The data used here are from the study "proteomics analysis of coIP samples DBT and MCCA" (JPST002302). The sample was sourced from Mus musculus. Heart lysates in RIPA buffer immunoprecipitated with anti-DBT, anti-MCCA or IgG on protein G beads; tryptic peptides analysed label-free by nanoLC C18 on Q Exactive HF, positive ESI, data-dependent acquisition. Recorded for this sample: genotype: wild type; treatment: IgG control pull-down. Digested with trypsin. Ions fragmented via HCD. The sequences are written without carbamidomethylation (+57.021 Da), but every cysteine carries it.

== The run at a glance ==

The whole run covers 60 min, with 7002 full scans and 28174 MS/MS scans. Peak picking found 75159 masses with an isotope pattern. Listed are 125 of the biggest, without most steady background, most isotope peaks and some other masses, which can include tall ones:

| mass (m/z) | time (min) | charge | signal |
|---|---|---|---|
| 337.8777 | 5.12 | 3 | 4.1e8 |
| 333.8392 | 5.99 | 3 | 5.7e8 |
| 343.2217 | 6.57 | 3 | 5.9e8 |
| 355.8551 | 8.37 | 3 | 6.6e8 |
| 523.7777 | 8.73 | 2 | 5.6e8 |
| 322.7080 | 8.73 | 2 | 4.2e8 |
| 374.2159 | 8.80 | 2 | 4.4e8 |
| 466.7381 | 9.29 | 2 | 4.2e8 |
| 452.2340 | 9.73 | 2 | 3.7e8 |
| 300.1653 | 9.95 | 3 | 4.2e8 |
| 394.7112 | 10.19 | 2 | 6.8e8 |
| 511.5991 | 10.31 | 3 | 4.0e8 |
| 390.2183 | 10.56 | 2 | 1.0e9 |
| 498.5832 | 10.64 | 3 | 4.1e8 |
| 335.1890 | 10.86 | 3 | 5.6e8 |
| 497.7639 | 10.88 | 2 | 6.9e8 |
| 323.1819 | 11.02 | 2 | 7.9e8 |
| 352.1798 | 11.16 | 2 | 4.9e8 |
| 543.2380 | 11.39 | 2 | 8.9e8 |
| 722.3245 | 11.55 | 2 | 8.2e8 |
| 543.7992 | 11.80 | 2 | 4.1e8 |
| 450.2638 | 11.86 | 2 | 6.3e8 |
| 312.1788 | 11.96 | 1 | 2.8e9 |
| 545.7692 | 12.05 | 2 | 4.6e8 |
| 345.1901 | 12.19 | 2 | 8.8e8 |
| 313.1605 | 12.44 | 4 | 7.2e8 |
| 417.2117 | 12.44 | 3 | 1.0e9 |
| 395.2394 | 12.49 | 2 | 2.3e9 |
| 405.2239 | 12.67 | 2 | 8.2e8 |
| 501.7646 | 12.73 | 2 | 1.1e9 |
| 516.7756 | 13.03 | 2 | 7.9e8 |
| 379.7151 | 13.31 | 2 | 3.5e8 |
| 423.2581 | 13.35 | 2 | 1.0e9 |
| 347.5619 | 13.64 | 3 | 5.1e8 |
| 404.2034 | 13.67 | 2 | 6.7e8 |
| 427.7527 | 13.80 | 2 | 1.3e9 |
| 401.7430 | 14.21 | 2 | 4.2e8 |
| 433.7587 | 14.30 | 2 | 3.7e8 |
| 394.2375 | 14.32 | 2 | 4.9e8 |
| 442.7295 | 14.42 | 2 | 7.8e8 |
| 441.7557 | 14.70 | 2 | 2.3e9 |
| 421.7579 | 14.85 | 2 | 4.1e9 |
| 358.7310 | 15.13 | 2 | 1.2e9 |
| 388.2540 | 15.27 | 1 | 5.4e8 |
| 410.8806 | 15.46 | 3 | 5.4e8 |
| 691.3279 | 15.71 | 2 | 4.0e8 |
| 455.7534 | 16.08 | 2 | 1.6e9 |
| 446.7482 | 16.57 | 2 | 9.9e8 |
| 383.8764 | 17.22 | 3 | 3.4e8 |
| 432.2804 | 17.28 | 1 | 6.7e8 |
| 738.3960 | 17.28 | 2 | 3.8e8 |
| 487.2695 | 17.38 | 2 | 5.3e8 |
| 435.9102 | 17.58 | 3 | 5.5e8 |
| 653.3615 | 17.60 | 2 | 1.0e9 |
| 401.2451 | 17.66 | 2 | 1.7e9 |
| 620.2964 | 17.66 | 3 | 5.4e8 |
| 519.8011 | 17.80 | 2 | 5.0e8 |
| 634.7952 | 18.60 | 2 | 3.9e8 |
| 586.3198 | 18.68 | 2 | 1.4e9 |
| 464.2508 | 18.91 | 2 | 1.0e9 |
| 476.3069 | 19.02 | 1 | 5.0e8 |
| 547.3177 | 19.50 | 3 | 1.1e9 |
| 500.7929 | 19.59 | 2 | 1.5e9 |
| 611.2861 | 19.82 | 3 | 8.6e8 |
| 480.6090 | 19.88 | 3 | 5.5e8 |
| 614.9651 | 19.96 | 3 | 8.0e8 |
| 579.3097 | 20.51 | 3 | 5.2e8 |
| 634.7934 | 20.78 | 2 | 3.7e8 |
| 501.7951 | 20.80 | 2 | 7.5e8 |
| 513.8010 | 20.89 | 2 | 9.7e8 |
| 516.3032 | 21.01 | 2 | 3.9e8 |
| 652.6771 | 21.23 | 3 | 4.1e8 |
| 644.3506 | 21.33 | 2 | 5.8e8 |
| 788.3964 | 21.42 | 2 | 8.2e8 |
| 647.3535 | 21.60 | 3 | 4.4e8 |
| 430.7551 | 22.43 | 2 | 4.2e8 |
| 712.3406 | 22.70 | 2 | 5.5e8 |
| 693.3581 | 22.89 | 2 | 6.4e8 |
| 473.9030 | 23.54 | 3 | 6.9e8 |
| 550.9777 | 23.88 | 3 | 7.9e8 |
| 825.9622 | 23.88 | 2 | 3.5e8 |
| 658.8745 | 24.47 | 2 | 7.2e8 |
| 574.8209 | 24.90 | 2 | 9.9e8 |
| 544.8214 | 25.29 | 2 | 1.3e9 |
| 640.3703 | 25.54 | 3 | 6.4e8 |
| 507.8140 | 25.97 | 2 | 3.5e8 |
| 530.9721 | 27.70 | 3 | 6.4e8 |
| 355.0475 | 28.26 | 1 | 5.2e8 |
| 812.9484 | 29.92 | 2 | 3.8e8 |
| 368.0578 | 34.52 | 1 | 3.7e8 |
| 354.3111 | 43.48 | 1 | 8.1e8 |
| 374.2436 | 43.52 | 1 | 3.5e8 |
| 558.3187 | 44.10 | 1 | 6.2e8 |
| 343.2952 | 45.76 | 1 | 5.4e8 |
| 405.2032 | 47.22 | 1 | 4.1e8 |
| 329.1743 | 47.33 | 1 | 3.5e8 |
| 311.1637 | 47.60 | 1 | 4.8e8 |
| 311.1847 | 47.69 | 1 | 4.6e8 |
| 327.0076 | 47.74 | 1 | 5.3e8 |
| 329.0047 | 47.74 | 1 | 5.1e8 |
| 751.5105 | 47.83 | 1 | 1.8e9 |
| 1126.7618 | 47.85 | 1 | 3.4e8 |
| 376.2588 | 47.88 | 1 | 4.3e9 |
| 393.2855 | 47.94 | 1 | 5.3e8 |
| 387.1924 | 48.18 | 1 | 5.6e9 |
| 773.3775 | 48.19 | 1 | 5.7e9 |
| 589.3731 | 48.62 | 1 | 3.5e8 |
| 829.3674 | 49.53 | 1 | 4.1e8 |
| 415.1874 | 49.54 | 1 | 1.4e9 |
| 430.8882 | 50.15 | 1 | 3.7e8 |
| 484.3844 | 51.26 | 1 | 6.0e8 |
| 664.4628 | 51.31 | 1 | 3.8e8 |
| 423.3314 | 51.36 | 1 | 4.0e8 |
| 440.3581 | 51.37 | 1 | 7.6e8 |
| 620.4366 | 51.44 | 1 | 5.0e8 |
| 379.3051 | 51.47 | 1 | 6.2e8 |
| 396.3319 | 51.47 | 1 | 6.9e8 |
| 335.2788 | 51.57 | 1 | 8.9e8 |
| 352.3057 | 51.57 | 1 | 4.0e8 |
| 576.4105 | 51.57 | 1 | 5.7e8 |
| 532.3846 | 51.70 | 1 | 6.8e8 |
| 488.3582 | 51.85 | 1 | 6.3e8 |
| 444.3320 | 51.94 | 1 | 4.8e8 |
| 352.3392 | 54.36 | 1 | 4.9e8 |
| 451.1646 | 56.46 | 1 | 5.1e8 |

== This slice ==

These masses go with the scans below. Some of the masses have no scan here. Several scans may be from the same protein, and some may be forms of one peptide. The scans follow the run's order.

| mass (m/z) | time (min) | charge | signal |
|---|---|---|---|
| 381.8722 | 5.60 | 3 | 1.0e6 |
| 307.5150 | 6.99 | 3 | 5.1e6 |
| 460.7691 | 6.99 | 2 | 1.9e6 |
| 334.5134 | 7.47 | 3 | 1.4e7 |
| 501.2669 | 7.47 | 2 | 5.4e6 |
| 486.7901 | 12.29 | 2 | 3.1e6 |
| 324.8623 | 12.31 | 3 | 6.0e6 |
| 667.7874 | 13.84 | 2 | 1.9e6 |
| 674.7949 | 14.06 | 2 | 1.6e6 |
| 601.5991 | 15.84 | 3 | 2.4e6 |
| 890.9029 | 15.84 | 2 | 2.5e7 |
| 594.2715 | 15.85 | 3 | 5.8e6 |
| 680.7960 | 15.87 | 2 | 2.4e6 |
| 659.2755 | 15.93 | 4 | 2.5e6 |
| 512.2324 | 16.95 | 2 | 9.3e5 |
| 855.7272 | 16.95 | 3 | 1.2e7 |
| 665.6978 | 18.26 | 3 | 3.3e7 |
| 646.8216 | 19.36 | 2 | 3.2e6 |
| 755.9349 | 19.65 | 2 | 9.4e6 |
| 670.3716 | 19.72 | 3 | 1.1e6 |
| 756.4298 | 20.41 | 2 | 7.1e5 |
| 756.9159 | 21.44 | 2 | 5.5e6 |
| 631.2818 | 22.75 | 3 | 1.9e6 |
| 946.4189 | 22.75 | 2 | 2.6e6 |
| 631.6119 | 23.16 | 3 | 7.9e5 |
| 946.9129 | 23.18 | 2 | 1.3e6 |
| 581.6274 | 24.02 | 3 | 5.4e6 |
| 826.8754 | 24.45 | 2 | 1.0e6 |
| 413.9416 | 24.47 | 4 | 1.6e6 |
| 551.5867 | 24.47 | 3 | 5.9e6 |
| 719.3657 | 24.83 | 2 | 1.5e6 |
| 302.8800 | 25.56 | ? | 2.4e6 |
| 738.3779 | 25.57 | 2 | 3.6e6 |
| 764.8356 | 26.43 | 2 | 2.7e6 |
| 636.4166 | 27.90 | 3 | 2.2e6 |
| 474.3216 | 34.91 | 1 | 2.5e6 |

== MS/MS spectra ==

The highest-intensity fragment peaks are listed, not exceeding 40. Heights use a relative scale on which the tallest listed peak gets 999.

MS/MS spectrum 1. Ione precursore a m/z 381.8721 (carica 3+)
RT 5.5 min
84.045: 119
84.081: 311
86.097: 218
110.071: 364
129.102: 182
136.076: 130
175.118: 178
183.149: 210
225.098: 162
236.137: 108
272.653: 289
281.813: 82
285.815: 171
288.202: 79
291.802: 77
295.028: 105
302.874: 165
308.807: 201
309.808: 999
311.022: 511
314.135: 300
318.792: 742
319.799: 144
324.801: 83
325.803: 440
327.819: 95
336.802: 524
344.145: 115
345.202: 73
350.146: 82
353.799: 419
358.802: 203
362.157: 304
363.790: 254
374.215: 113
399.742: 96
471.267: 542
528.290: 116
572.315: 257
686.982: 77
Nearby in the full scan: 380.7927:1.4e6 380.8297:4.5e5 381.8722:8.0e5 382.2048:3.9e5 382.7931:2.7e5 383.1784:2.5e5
Marked peaks: [(175.118, "y1"), (374.215, "y3"), (471.267, "y4"), (236.137, "y4++"), (572.315, "y5"), (225.098, "b2"), (362.157, "b3"), (344.145, "b3-H2O"), (84.045, "immonium Q-NH3"), (86.097, "immonium L/I"), (110.071, "immonium H")]
Proposed sequence: HSHPLTPAQR
Certainty: 99%
Source protein: UDP-glucuronosyltransferase 3A2 (Ugt3a2, Q8JZZ0)

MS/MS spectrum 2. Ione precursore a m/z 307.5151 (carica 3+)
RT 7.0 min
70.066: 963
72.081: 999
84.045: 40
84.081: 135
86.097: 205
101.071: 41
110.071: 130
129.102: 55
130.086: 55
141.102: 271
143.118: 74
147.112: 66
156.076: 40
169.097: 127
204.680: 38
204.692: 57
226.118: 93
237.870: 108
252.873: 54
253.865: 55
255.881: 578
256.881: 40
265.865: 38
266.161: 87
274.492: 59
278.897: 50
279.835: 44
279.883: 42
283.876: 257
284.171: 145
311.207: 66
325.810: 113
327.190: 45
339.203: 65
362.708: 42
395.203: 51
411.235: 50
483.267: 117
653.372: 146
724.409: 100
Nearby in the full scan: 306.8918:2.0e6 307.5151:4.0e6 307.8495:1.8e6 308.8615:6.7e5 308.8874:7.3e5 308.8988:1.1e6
Marked peaks: [(147.112, "y1"), (284.171, "y2"), (483.267, "y4"), (653.372, "y6"), (327.190, "y6++"), (724.409, "y7"), (362.708, "y7++"), (411.235, "y8++"), (274.492, "y8+++"), (129.102, "y1-H2O"), (130.086, "y1-NH3"), (266.161, "y2-H2O"), (395.203, "y3-NH3"), (141.102, "internal PA-CO"), (169.097, "internal PA"), (226.118, "internal PAG"), (339.203, "internal PAGL"), (70.066, "immonium P"), (72.081, "immonium V"), (84.045, "immonium Q-NH3"), (84.081, "immonium K-NH3"), (86.097, "immonium L/I"), (101.071, "immonium Q"), (110.071, "immonium H")]
Proposed sequence: VPAGLAQHK
Certainty: 99%
Source protein: Decorin (Dcn, P28654)

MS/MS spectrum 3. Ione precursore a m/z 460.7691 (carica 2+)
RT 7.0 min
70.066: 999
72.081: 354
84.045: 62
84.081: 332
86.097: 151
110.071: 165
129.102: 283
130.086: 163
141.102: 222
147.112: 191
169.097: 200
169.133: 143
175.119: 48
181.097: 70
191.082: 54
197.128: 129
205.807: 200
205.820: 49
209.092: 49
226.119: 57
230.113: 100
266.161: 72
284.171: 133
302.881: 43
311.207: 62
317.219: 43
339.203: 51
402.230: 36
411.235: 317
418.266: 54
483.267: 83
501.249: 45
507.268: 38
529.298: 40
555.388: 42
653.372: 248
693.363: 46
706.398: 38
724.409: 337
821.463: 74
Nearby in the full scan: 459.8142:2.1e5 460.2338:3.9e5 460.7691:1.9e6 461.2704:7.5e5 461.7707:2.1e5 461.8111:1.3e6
The same neutral mass as scan 2, at another charge and at about the same time. Shared peaks include scan 2's y1, y2, y4, y6, y7 and y8++.
Marked peaks: [(147.112, "y1"), (284.171, "y2"), (483.267, "y4"), (653.372, "y6"), (724.409, "y7"), (821.463, "y8"), (411.235, "y8++"), (197.128, "b2"), (129.102, "y1-H2O"), (130.086, "y1-NH3"), (266.161, "y2-H2O"), (169.133, "a2"), (141.102, "internal PA-CO"), (169.097, "internal PA"), (226.119, "internal PAG"), (339.203, "internal PAGL"), (70.066, "immonium P"), (72.081, "immonium V"), (84.045, "immonium Q-NH3"), (84.081, "immonium K-NH3"), (86.097, "immonium L/I"), (110.071, "immonium H")]
Proposed sequence: VPAGLAQHK
Certainty: 99%
Source protein: Decorin (Dcn, P28654)

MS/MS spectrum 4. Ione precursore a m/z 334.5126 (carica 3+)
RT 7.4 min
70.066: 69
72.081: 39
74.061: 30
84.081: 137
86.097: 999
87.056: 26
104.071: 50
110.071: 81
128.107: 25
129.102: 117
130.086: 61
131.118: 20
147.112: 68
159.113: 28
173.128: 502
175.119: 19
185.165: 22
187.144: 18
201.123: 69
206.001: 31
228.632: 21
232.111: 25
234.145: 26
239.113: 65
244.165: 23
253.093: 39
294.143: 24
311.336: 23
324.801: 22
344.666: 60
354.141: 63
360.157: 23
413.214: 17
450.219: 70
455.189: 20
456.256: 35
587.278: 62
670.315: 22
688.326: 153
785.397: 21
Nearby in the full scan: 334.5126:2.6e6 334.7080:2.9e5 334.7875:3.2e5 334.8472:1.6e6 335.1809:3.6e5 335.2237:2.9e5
Marked peaks: [(147.112, "y1"), (74.061, "y1++"), (234.145, "y2"), (450.219, "y4"), (587.278, "y5"), (294.143, "y5++"), (688.326, "y6"), (344.666, "y6++"), (201.123, "b2"), (129.102, "y1-H2O"), (130.086, "y1-NH3"), (670.315, "y6-H2O"), (173.128, "a2"), (239.113, "internal TH"), (253.093, "internal HD"), (354.141, "internal THD"), (455.189, "internal THDT"), (84.081, "immonium K-NH3"), (86.097, "immonium L/I"), (110.071, "immonium H")]
Proposed sequence: ISITHDTSK
Certainty: 99%
Source protein: a variant or close relative of Igh protein (Igh, Q5U413)

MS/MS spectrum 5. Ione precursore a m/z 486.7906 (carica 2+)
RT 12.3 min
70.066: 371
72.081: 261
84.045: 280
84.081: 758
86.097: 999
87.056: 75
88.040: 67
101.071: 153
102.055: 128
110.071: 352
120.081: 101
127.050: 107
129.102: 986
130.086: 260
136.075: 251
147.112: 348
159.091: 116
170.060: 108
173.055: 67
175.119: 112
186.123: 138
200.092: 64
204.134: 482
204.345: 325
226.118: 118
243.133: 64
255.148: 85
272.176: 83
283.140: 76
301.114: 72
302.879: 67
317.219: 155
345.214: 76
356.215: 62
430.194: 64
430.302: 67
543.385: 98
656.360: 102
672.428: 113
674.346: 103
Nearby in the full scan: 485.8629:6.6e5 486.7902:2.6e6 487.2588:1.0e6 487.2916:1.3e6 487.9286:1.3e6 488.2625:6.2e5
Marked peaks: [(147.112, "y1"), (204.134, "y2"), (317.219, "y3"), (430.302, "y4"), (543.385, "y5"), (672.428, "y6"), (173.055, "b2"), (430.194, "b4"), (656.360, "b6"), (129.102, "y1-H2O"), (130.086, "y1-NH3"), (186.123, "y2-H2O"), (283.140, "b3-H2O"), (356.215, "internal ELL"), (84.045, "immonium E-H2O"), (84.081, "immonium K-NH3"), (86.097, "immonium L/I"), (88.040, "immonium D"), (102.055, "immonium E")]
Proposed sequence: GDKELLIGK
Certainty: 99%
Source protein: Fibrinogen alpha chain (Fga, E9PV24)

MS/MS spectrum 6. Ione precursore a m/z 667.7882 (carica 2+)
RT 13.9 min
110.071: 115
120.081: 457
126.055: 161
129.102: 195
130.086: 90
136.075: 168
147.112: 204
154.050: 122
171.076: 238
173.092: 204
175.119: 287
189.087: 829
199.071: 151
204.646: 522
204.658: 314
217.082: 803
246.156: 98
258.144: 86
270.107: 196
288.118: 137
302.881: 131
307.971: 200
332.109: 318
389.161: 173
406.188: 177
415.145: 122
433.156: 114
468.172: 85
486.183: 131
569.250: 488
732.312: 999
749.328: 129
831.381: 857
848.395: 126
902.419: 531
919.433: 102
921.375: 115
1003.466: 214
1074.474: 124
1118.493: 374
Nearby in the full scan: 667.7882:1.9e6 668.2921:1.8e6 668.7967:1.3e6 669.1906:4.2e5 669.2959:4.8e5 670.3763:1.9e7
Marked peaks: [(175.119, "y1"), (246.156, "y2"), (406.188, "y3"), (569.250, "y4"), (732.312, "y5"), (831.381, "y6"), (902.419, "y7"), (1003.466, "y8"), (1118.493, "y9"), (217.082, "b2"), (332.109, "b3"), (433.156, "b4"), (389.161, "y3-NH3"), (199.071, "b2-H2O"), (415.145, "b4-H2O"), (486.183, "b5-H2O"), (189.087, "a2"), (173.092, "internal TA"), (270.107, "internal DTA-H2O"), (288.118, "internal DTA"), (136.075, "immonium Y")]
Proposed sequence: SEDTAVYYCAR
Certainty: 99%
Source protein: Immunoglobulin heavy variable V1-18 (Ighv1-18, A0A0A6YXN4)

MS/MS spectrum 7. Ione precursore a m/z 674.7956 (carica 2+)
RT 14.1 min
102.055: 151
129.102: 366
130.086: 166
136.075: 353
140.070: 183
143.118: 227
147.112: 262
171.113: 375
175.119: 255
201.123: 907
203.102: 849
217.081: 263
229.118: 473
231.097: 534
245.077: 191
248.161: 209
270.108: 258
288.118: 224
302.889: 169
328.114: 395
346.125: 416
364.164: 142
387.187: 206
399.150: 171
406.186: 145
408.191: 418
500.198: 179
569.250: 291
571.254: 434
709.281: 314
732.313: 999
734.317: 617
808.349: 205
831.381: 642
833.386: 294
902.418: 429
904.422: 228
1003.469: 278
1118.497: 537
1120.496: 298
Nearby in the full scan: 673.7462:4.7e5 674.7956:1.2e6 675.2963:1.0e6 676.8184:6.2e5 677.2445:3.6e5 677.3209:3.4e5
Relative to scan 6, the neutral mass is about 14.01 Da heavier. The peaks in common include that scan's y1, y3, y4, y5, y6, y7, y8 and y9. Moved by the same mass: scan 6's b2 to 231.097, b3 to 346.125.
Marked peaks: [(175.119, "y1"), (406.186, "y3"), (569.250, "y4"), (732.313, "y5"), (831.381, "y6"), (902.418, "y7"), (1003.469, "y8"), (1118.497, "y9"), (231.097, "b2"), (346.125, "b3"), (328.114, "b3-H2O"), (500.198, "b5-H2O"), (203.102, "a2"), (143.118, "internal AV-CO"), (171.113, "internal AV"), (217.081, "internal DT"), (270.108, "internal DTA-H2O"), (288.118, "internal DTA"), (387.187, "internal DTAV"), (136.075, "immonium Y")]
Proposed sequence: SE(me)DTAVYYCAR
Certainty: 85%
Competing matches: another sequence or form (confidence 15%)
Source protein: Immunoglobulin heavy variable V1-18 (Ighv1-18, A0A0A6YXN4)

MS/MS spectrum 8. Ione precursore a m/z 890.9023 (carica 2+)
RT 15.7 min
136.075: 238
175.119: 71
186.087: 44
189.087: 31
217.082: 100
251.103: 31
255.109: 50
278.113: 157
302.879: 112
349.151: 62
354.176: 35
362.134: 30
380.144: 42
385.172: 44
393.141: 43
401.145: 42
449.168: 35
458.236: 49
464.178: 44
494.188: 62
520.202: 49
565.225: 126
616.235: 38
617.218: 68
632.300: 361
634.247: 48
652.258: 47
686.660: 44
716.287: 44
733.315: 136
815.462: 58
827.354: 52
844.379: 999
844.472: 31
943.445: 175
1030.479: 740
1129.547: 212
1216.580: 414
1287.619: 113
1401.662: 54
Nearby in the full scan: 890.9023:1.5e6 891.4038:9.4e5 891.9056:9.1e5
Marked peaks: [(175.119, "y1"), (458.236, "y4"), (632.300, "y6"), (844.379, "y8"), (943.445, "y9"), (1030.479, "y10"), (1129.547, "y11"), (1216.580, "y12"), (1287.619, "y13"), (1401.662, "y14"), (217.082, "b2"), (380.144, "b3"), (494.188, "b4"), (565.225, "b5"), (652.258, "b6"), (827.354, "y8-NH3"), (362.134, "b3-H2O"), (634.247, "b6-H2O"), (733.315, "b7-H2O"), (189.087, "a2"), (186.087, "internal NA"), (278.113, "internal YN"), (349.151, "internal YNA"), (393.141, "internal DYN"), (464.178, "internal DYNA"), (136.075, "immonium Y")]
Proposed sequence: TDYNASVSVPDSSGPER
Certainty: 99%
Source protein: Heterogeneous nuclear ribonucleoprotein K (Hnrnpk, P61979)

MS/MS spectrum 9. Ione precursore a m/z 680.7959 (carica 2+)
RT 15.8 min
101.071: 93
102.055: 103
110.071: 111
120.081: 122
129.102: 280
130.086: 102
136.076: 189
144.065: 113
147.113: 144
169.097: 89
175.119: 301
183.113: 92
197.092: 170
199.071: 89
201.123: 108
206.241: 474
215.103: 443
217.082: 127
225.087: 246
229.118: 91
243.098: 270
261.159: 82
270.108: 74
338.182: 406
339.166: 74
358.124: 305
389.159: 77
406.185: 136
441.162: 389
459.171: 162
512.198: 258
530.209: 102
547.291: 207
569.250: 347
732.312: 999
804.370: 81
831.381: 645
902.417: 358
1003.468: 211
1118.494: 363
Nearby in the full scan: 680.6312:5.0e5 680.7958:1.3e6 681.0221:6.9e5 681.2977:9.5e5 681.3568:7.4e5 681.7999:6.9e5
Against scan 6, the neutral mass is about 26.02 Da heavier. The peaks in common include that scan's y1, y3, y4, y5, y6, y7, y8 and y9. Moved by the same mass: scan 6's b2 to 243.098, b3 to 358.124, b4 to 459.171.
Marked peaks: [(175.119, "y1"), (406.185, "y3"), (569.250, "y4"), (732.312, "y5"), (831.381, "y6"), (902.417, "y7"), (1003.468, "y8"), (1118.494, "y9"), (243.098, "b2"), (358.124, "b3"), (459.171, "b4"), (530.209, "b5"), (389.159, "y3-NH3"), (225.087, "b2-H2O"), (441.162, "b4-H2O"), (512.198, "b5-H2O"), (215.103, "a2"), (199.071, "internal DT-H2O"), (217.082, "internal DT"), (102.055, "immonium E"), (136.076, "immonium Y")]
Proposed sequence: (+26)-SEDTAVYYCAR
Certainty: 90%
Source protein: Immunoglobulin heavy variable V1-18 (Ighv1-18, A0A0A6YXN4)

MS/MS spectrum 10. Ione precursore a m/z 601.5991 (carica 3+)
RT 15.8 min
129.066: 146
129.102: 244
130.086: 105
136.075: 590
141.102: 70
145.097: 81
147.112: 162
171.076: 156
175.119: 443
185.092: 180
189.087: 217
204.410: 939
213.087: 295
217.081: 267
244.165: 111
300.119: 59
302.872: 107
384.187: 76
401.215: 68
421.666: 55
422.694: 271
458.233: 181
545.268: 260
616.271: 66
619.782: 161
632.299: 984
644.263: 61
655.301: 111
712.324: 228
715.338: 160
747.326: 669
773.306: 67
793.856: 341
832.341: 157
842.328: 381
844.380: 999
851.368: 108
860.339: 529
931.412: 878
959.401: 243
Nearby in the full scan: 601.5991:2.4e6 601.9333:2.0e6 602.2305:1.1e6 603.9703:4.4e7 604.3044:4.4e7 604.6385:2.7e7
Marked peaks: none made
Proposed sequence: unidentified

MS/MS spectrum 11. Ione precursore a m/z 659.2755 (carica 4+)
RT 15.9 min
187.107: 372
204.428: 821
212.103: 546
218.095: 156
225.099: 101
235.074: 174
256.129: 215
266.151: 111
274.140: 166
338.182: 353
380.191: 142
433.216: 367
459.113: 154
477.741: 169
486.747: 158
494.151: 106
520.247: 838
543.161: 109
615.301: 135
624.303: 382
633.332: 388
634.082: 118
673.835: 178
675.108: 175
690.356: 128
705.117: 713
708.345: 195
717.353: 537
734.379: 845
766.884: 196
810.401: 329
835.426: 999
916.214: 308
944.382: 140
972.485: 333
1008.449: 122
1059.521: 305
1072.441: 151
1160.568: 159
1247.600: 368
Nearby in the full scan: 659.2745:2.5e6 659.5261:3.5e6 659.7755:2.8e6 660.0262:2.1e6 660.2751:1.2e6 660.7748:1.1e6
Marked peaks: [(433.216, "y5"), (520.247, "y6"), (633.332, "y7"), (734.379, "y8"), (835.426, "y9"), (972.485, "y10"), (486.747, "y10++"), (1059.521, "y11"), (1160.568, "y12"), (1247.600, "y13"), (624.303, "y13++"), (673.835, "y14++"), (717.353, "y15++"), (766.884, "y16++"), (810.401, "y17++"), (235.074, "b2"), (634.082, "b5"), (705.117, "b6"), (916.214, "b8"), (477.741, "y10-H2O++"), (615.301, "y13-H2O++"), (708.345, "y15-H2O++"), (187.107, "internal VS"), (212.103, "internal PN"), (225.099, "internal SH"), (256.129, "internal SVS-H2O"), (274.140, "internal SVS")]
Proposed sequence: M(ox)SGECAPNVSVSVSTSHTTISGGGSR, carrying an iron(III) ion in place of three protons (+52.911 Da) at an undetermined site
Certainty: 90%
Source protein: Keratin, type II cytoskeletal 1 (KRT1, P04264, Homo sapiens) (or a close relative), a common contaminant

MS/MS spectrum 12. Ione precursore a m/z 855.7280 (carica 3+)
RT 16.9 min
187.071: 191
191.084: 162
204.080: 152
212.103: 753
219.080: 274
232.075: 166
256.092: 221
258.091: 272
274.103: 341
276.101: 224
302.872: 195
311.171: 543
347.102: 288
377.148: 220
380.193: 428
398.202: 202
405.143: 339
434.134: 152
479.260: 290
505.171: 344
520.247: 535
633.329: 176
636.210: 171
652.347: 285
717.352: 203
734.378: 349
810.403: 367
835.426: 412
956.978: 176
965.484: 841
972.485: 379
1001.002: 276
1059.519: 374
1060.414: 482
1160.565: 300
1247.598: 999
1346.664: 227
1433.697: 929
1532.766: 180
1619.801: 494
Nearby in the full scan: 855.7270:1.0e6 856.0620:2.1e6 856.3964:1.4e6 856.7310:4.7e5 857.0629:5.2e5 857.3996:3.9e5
Against scan 11, the neutral mass is about 68.91 Da lighter. The peaks in common include scan 11's y8, y9, y10, y11, y12, y13, y15++ and y17++. Moved by the same mass: that scan's b6 to 636.210.
Marked peaks: [(520.247, "y6"), (633.329, "y7"), (734.378, "y8"), (835.426, "y9"), (972.485, "y10"), (1059.519, "y11"), (1160.565, "y12"), (1247.598, "y13"), (1346.664, "y14"), (1433.697, "y15"), (717.352, "y15++"), (1532.766, "y16"), (1619.801, "y17"), (810.403, "y17++"), (965.484, "y20++"), (1001.002, "y21++"), (219.080, "b2"), (276.101, "b3"), (405.143, "b4"), (636.210, "b6"), (956.978, "y20-NH3++"), (258.091, "b3-H2O"), (191.084, "a2"), (377.148, "a4"), (187.071, "internal GE"), (204.080, "internal CA-CO"), (212.103, "internal PN"), (232.075, "internal CA"), (256.092, "internal SGE-H2O"), (274.103, "internal SGE"), (311.171, "internal PNV"), (347.102, "internal GEC"), (398.202, "internal PNVS"), (434.134, "internal SGEC")]
Proposed sequence: MSGECAPNVSVSVSTSHTTISGGGSR
Certainty: 99%
Source protein: Keratin, type II cytoskeletal 1 (KRT1, P04264, Homo sapiens) (or a close relative), a common contaminant

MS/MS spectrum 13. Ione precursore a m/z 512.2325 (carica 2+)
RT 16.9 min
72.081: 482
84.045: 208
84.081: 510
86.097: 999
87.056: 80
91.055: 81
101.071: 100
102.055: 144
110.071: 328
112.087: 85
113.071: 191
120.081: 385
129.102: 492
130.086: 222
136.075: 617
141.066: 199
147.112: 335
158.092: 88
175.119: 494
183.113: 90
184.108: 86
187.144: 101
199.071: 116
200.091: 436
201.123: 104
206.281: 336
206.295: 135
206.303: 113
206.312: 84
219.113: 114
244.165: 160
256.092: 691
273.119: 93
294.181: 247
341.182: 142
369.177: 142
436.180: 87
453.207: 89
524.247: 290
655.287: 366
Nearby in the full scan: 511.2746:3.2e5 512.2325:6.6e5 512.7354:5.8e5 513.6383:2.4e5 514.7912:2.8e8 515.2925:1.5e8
Marked peaks: [(175.119, "y1"), (453.207, "y3"), (524.247, "y4"), (655.287, "y5"), (84.045, "b1"), (141.066, "b2"), (256.092, "b3"), (369.177, "b4"), (158.092, "y1-NH3"), (273.119, "y2-NH3"), (436.180, "y3-NH3"), (113.071, "a2"), (341.182, "a4"), (86.097, "immonium L/I"), (112.087, "immonium R-NH3"), (136.075, "immonium Y")]
Proposed sequence: (+26)-GGDLMAYDR
Certainty: 85%
Competing matches: another sequence or form (confidence 15%)
Source protein: Heterogeneous nuclear ribonucleoprotein K (Hnrnpk, P61979)

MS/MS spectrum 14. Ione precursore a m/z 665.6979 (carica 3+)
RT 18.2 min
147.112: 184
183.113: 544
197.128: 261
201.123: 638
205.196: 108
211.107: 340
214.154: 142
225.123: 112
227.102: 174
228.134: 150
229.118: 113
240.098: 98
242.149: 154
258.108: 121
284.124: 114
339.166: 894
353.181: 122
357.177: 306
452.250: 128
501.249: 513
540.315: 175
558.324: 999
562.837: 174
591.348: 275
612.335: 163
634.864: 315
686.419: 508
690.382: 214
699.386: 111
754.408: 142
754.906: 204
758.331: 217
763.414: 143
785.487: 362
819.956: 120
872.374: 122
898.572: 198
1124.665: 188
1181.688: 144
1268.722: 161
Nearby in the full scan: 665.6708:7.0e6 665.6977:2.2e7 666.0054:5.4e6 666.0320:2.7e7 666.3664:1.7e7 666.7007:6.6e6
Marked peaks: [(147.112, "y1"), (558.324, "y6"), (686.419, "y7"), (785.487, "y8"), (898.572, "y9"), (1124.665, "y11"), (562.837, "y11++"), (1181.688, "y12"), (591.348, "y12++"), (1268.722, "y13"), (634.864, "y13++"), (699.386, "y14++"), (763.414, "y15++"), (819.956, "y16++"), (229.118, "b2"), (357.177, "b3"), (540.315, "y6-H2O"), (690.382, "y14-H2O++"), (754.408, "y15-H2O++"), (754.906, "y15-NH3++"), (211.107, "b2-H2O"), (339.166, "b3-H2O"), (452.250, "b4-H2O"), (201.123, "a2"), (214.154, "internal QL-CO"), (227.102, "internal PE"), (228.134, "internal VQ"), (240.098, "internal QE-H2O"), (242.149, "internal QL"), (258.108, "internal QE"), (284.124, "internal GPE")]
Proposed sequence: EVQLQESGPELVKPGASVK
Certainty: 99%
Source protein: Anti-V3 immunglobulin heavy chain (A0A978W7D6)

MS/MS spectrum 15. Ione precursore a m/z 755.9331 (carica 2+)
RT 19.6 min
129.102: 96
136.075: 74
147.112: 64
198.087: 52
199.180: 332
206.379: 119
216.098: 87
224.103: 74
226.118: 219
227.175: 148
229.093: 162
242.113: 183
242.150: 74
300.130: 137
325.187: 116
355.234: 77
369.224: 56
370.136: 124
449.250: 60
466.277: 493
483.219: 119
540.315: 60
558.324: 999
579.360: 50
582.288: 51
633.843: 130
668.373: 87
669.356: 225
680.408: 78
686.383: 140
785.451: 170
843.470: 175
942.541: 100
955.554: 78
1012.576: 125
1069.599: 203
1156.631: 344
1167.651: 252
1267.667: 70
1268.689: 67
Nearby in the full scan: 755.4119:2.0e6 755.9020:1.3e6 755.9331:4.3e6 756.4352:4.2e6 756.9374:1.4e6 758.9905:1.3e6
Marked peaks: [(147.112, "y1"), (558.324, "y6"), (686.383, "y7"), (785.451, "y8"), (955.554, "y10"), (1012.576, "y11"), (1069.599, "y12"), (1156.631, "y13"), (227.175, "b2"), (355.234, "b3"), (129.102, "y1-H2O"), (540.315, "y6-H2O"), (668.373, "y7-H2O"), (669.356, "y7-NH3"), (1267.667, "y14-NH3"), (633.843, "y14-H2O++"), (199.180, "a2"), (198.087, "internal QS-H2O"), (216.098, "internal QS"), (226.118, "internal QP"), (242.150, "internal LQ"), (325.187, "internal VQP")]
Proposed sequence: LLQSGGGLVQPGGSLK
Certainty: 99%
Source protein: a variant or close relative of Igh protein (Igh, Q4V9Z4)

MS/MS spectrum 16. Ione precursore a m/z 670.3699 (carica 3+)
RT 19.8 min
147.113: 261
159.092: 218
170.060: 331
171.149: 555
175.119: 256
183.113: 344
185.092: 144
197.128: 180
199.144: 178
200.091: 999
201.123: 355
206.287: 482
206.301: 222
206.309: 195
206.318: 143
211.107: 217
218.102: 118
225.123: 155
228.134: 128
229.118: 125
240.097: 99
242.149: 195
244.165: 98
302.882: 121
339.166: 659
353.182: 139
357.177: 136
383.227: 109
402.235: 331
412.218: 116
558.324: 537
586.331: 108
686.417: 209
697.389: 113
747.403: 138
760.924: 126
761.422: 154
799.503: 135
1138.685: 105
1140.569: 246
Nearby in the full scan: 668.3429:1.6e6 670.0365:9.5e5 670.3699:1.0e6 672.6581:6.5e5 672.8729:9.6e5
Marked peaks: [(147.113, "y1"), (558.324, "y6"), (686.417, "y7"), (1138.685, "y11"), (229.118, "b2"), (357.177, "b3"), (697.389, "y14-H2O++"), (761.422, "y15-H2O++"), (211.107, "b2-H2O"), (339.166, "b3-H2O"), (201.123, "a2"), (412.218, "internal PGASV")]
Proposed sequence: EVQLQESGPE(me)LVKPGASVK
Certainty: 20%
Competing matches: EVQLQESGPELVK(me)PGASVK (confidence 10%); another sequence or form (confidence 70%)
The fragments leave the site open.
Source protein: Anti-V3 immunglobulin heavy chain (A0A978W7D6), if the peptide is right

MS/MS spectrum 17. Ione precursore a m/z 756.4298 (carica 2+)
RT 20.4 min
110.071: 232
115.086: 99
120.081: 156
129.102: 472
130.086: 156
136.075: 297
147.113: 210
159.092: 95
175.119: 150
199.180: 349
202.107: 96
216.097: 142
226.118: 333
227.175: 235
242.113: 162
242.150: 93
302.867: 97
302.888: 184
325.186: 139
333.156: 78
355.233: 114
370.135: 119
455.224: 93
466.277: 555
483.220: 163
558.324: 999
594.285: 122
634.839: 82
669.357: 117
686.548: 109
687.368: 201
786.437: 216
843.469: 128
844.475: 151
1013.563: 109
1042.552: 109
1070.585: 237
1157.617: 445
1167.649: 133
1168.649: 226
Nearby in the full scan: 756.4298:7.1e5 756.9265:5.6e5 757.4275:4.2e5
Against scan 15, the neutral mass is about 0.99 Da heavier. Recurring here: scan 15's b2, b3, y1 and y6. Moved by the same mass: that scan's y7 to 687.368, y8 to 786.437, y11 to 1013.563, y12 to 1070.585, y13 to 1157.617.
Marked peaks: [(147.113, "y1"), (558.324, "y6"), (687.368, "y7"), (786.437, "y8"), (1013.563, "y11"), (1070.585, "y12"), (1157.617, "y13"), (227.175, "b2"), (355.233, "b3"), (129.102, "y1-H2O"), (130.086, "y1-NH3"), (669.357, "y7-H2O"), (199.180, "a2"), (216.097, "internal QS"), (242.150, "internal LQ")]
Proposed sequence: LLQSGGGLVQ(deam)PGGSLK
Certainty: 90%
Source protein: a variant or close relative of Igh protein (Igh, Q4V9Z4)

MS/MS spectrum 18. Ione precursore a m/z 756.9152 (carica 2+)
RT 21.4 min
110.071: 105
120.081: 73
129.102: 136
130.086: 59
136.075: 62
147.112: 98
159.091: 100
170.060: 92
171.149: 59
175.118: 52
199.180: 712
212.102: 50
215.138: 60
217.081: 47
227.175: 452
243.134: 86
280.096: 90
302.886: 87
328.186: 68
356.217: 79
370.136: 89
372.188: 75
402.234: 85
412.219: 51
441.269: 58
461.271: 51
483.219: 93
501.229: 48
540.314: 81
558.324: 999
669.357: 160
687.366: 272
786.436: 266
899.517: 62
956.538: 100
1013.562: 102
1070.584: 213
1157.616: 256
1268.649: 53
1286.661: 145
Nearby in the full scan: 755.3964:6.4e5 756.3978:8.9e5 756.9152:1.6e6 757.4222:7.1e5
Marked peaks: [(147.112, "y1"), (461.271, "y5"), (558.324, "y6"), (687.366, "y7"), (786.436, "y8"), (899.517, "y9"), (956.538, "y10"), (1013.562, "y11"), (1070.584, "y12"), (1157.616, "y13"), (1286.661, "y14"), (227.175, "b2"), (356.217, "b3"), (129.102, "y1-H2O"), (130.086, "y1-NH3"), (540.314, "y6-H2O"), (669.357, "y7-H2O"), (1268.649, "y14-H2O"), (199.180, "a2"), (212.102, "internal PGG"), (215.138, "internal LE-CO"), (217.081, "internal ES"), (243.134, "internal LE"), (412.219, "internal PGGSL")]
Proposed sequence: LLESGGGLVQ(deam)PGGSLK
Certainty: 99%
Source protein: Igh protein (Igh, Q4V9Z4)

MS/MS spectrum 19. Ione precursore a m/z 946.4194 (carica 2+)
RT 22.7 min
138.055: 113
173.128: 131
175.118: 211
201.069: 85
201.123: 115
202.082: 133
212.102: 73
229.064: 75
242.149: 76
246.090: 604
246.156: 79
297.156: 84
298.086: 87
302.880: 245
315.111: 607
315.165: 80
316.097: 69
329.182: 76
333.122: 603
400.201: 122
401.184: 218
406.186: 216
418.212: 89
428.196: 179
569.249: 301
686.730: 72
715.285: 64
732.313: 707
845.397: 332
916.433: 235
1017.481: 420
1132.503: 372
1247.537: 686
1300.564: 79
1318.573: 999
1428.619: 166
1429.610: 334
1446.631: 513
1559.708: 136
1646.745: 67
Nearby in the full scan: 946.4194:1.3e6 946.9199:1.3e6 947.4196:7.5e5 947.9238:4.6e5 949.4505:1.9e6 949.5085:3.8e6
Marked peaks: [(175.118, "y1"), (246.156, "y2"), (406.186, "y3"), (569.249, "y4"), (732.313, "y5"), (845.397, "y6"), (916.433, "y7"), (1017.481, "y8"), (1132.503, "y9"), (1247.537, "y10"), (1318.573, "y11"), (1446.631, "y12"), (1559.708, "y13"), (1646.745, "y14"), (246.090, "b2"), (333.122, "b3"), (715.285, "y5-NH3"), (1300.564, "y11-H2O"), (1428.619, "y12-H2O"), (1429.610, "y12-NH3"), (229.064, "b2-NH3"), (315.111, "b3-H2O"), (316.097, "b3-NH3"), (428.196, "b4-H2O"), (173.128, "internal SL-CO"), (201.123, "internal SL"), (202.082, "internal NS"), (242.149, "internal LQ"), (297.156, "internal NSL-H2O"), (315.165, "internal NSL"), (329.182, "internal SLQ")]
Proposed sequence: MNSLQADDTAIYYCAR
Certainty: 99%
Source protein: Immunoglobulin heavy variable 2-2 (Ighv2-2, A0A075B5P8)

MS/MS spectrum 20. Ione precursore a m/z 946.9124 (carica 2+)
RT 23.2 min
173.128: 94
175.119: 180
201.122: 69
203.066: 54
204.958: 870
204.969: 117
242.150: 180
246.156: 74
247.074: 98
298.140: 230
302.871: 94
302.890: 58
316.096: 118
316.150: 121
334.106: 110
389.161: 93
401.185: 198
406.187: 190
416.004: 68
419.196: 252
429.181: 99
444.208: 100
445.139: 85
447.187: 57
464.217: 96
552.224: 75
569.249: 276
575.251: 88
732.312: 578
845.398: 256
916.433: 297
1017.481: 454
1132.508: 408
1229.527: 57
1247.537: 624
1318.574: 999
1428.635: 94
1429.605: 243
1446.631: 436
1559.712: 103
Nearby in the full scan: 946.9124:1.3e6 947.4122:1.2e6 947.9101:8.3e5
Against scan 19, the neutral mass is about 0.99 Da heavier. The peaks in common include scan 19's y6, y7, y8, y9, y10, y11, y12 and y13. Moved by the same mass: that scan's b2 to 247.074, b3 to 334.106.
Marked peaks: [(175.119, "y1"), (246.156, "y2"), (406.187, "y3"), (569.249, "y4"), (732.312, "y5"), (845.398, "y6"), (916.433, "y7"), (1017.481, "y8"), (1132.508, "y9"), (1247.537, "y10"), (1318.574, "y11"), (1446.631, "y12"), (1559.712, "y13"), (247.074, "b2"), (334.106, "b3"), (447.187, "b4"), (575.251, "b5"), (389.161, "y3-NH3"), (552.224, "y4-NH3"), (1229.527, "y10-H2O"), (1429.605, "y12-NH3"), (316.096, "b3-H2O"), (429.181, "b4-H2O"), (419.196, "a4"), (173.128, "internal SL-CO"), (201.122, "internal SL"), (203.066, "internal N(deam)S"), (242.150, "internal LQ"), (298.140, "internal N(deam)SL-H2O"), (316.150, "internal N(deam)SL"), (444.208, "internal N(deam)SLQ")]
Proposed sequence: MN(deam)SLQADDTAIYYCAR
Certainty: 98%
Source protein: Immunoglobulin heavy variable 2-2 (Ighv2-2, A0A075B5P8)

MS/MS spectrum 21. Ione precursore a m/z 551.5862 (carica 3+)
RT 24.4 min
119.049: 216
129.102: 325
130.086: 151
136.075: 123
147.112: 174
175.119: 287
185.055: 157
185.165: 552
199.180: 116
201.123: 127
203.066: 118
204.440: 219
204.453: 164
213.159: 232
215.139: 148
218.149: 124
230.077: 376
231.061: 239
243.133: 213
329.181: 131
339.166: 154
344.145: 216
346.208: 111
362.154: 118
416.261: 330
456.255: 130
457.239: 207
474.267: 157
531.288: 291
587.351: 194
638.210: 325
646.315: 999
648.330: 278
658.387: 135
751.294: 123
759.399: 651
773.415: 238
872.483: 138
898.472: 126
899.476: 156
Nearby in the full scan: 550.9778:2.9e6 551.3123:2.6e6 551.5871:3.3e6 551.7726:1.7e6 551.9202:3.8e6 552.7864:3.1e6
Marked peaks: [(147.112, "y1"), (218.149, "y2"), (346.208, "y3"), (474.267, "y4"), (587.351, "y5"), (658.387, "y6"), (773.415, "y7"), (638.210, "b5"), (751.294, "b6"), (129.102, "y1-H2O"), (130.086, "y1-NH3"), (201.123, "y2-NH3"), (329.181, "y3-NH3"), (456.255, "y4-H2O"), (457.239, "y4-NH3")]
Proposed sequence: NKLNDLEDALQQAK + an iron(III) ion in place of three protons (+52.911 Da) (site open)
Certainty: 90%
Source protein: Keratin, type II cytoskeletal 1 (KRT1, P04264, Homo sapiens) (or a close relative), a common contaminant

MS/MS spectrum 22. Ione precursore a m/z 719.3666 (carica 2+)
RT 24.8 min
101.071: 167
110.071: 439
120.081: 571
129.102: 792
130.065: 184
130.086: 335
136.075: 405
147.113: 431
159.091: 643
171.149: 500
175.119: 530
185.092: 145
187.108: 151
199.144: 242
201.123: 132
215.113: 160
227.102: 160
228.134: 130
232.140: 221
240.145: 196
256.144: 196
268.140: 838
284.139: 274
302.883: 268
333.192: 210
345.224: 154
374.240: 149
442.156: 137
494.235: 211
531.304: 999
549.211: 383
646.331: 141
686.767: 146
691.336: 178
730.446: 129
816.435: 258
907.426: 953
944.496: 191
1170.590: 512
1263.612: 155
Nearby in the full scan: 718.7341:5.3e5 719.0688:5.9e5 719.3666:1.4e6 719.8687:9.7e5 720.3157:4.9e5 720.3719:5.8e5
Marked peaks: [(175.119, "y1"), (232.140, "y2"), (345.224, "y3"), (531.304, "y4"), (646.331, "y5"), (816.435, "y7"), (944.496, "y8"), (1170.590, "y10"), (268.140, "b2"), (494.235, "b4"), (907.426, "b8"), (1263.612, "b11"), (215.113, "y2-NH3"), (240.145, "a2"), (227.102, "internal PE"), (101.071, "immonium Q"), (159.091, "immonium W")]
Proposed sequence: (pyro)-QRPEQGLDWIGR
Certainty: 99%
Source protein: Fd (A2NXE9)

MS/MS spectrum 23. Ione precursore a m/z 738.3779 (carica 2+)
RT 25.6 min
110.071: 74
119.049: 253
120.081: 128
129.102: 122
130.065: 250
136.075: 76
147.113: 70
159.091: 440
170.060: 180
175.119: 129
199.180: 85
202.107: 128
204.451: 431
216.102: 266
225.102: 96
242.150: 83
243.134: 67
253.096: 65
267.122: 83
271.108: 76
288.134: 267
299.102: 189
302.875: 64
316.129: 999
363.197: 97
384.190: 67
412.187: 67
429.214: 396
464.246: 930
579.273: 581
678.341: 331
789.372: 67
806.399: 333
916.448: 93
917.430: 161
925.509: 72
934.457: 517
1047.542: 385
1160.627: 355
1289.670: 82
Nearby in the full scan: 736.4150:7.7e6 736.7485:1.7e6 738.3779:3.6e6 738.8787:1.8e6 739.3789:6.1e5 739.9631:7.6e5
Marked peaks: [(175.119, "y1"), (363.197, "y3"), (464.246, "y4"), (579.273, "y5"), (678.341, "y6"), (806.399, "y7"), (934.457, "y8"), (1047.542, "y9"), (1160.627, "y10"), (1289.670, "y11"), (316.129, "b2"), (429.214, "b3"), (789.372, "y7-NH3"), (916.448, "y8-H2O"), (917.430, "y8-NH3"), (288.134, "a2"), (242.150, "internal LQ"), (243.134, "internal EL"), (159.091, "immonium W")]
Proposed sequence: WELLQQVDTSTR
Certainty: 99%
Source protein: Keratin, type II cytoskeletal 1 (KRT1, P04264, Homo sapiens) (or a close relative), a common contaminant

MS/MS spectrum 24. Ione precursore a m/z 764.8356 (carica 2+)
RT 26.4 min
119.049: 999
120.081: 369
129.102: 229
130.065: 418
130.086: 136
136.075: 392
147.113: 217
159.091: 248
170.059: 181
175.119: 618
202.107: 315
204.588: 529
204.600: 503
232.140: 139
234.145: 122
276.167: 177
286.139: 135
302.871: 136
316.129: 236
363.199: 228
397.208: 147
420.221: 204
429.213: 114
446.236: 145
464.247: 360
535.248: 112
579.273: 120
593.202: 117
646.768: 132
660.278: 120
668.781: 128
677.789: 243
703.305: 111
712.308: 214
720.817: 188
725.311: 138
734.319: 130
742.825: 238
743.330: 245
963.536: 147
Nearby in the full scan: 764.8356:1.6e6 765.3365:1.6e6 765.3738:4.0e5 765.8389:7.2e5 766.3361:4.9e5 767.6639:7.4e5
Marked peaks: none made
Proposed sequence: no confident match

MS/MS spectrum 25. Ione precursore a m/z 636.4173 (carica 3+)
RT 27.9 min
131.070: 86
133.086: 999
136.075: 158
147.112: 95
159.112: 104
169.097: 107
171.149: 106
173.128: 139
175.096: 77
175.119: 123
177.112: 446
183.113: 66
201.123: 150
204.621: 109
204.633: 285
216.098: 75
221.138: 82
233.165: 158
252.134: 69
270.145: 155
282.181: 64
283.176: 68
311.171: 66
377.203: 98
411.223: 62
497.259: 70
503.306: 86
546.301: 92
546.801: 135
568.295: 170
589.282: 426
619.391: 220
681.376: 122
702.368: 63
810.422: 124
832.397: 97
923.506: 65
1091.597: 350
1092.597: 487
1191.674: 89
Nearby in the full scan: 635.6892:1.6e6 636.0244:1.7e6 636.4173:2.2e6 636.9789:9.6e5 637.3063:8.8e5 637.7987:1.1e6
Marked peaks: none made
Proposed sequence: unidentified
A peptide near this m/z would explain some peaks: ISSVQSIVPALEIANAHR/3 at m/z 635.69, with y1 175.119, b2 201.123, y4 497.259, y5 568.295, y6 681.376, y7 810.422, y8 923.506, y10 1091.597

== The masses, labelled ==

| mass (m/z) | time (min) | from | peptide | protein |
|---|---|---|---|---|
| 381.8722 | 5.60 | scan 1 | HSHPLTPAQR | Ugt3a2 |
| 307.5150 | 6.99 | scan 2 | VPAGLAQHK | Dcn |
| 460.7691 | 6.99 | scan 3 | VPAGLAQHK | Dcn |
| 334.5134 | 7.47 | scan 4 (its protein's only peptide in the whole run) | ISITHDTSK | a variant or close relative of Igh (rests on one peptide) |
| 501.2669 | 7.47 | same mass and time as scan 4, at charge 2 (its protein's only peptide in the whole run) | ISITHDTSK | a variant or close relative of Igh (rests on one peptide) |
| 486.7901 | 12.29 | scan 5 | GDKELLIGK | Fga |
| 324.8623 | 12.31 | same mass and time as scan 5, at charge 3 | GDKELLIGK | Fga |
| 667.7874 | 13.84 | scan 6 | SEDTAVYYCAR | Ighv1-18 |
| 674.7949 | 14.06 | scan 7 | SE(me)DTAVYYCAR | Ighv1-18 |
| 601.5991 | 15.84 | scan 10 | unassigned | - |
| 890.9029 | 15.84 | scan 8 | TDYNASVSVPDSSGPER | Hnrnpk |
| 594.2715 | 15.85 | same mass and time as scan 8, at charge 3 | TDYNASVSVPDSSGPER | Hnrnpk |
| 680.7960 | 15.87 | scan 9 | (+26)-SEDTAVYYCAR | Ighv1-18 |
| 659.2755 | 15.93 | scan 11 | M(ox)SGECAPNVSVSVSTSHTTISGGGSR with an iron(III) ion in place of three protons (+52.911 Da); the site is not settled | KRT1 of Homo sapiens (or a close relative), a contaminant |
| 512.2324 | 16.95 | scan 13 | (+26)-GGDLMAYDR | Hnrnpk |
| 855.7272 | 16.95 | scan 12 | MSGECAPNVSVSVSTSHTTISGGGSR | KRT1 of Homo sapiens (or a close relative), a contaminant |
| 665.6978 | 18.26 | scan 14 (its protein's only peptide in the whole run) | EVQLQESGPELVKPGASVK | Anti-V3 immunglobulin heavy chain (A0A978W7D6) (rests on one peptide) |
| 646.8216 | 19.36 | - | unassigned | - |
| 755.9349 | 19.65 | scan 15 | LLQSGGGLVQPGGSLK | a variant or close relative of Igh |
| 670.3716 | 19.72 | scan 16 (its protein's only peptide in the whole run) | EVQLQESGPE(me)LVKPGASVK (only a guess) | Anti-V3 immunglobulin heavy chain (A0A978W7D6), if the peptide is right (rests on one peptide) |
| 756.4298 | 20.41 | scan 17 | LLQSGGGLVQ(deam)PGGSLK | a variant or close relative of Igh |
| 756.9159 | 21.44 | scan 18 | LLESGGGLVQ(deam)PGGSLK | Igh |
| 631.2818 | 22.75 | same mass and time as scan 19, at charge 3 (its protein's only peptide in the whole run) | MNSLQADDTAIYYCAR | Ighv2-2 (rests on one peptide) |
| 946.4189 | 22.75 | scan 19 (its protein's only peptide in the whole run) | MNSLQADDTAIYYCAR | Ighv2-2 (rests on one peptide) |
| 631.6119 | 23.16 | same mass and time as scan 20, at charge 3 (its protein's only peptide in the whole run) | MN(deam)SLQADDTAIYYCAR | Ighv2-2 (rests on one peptide) |
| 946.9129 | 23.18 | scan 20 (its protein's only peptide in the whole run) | MN(deam)SLQADDTAIYYCAR | Ighv2-2 (rests on one peptide) |
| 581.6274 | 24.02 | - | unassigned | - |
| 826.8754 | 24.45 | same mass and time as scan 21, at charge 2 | NKLNDLEDALQQAK, carrying an iron(III) ion in place of three protons (+52.911 Da) at an undetermined site | KRT1 of Homo sapiens (or a close relative), a contaminant |
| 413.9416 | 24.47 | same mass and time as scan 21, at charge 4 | NKLNDLEDALQQAK, carrying an iron(III) ion in place of three protons (+52.911 Da) at an undetermined site | KRT1 of Homo sapiens (or a close relative), a contaminant |
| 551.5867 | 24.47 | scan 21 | NKLNDLEDALQQAK, carrying an iron(III) ion in place of three protons (+52.911 Da) at an undetermined site | KRT1 of Homo sapiens (or a close relative), a contaminant |
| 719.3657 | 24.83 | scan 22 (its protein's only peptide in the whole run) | (pyro)-QRPEQGLDWIGR | Fd (A2NXE9) (rests on one peptide) |
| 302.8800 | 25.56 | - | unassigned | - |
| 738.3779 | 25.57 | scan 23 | WELLQQVDTSTR | KRT1 of Homo sapiens (or a close relative), a contaminant |
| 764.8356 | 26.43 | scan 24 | unassigned | - |
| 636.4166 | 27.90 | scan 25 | unassigned | - |
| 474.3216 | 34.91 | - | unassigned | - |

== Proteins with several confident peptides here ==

- Scans 8 and 13: 2 peptides of Heterogeneous nuclear ribonucleoprotein K (Hnrnpk, P61979). These scans cover residues 70-86 and 317-325 of its 463 residues.
- Scans 11, 12, 21 and 23: 3 peptides of Keratin, type II cytoskeletal 1 (KRT1, P04264, Homo sapiens), a common contaminant. These scans cover residues 212-223, 442-455 and 493-518 of its 644 residues.
- Scans 15, 17 and 18: 2 peptides of Igh protein (Igh, Q4V9Z4) or of its close relatives.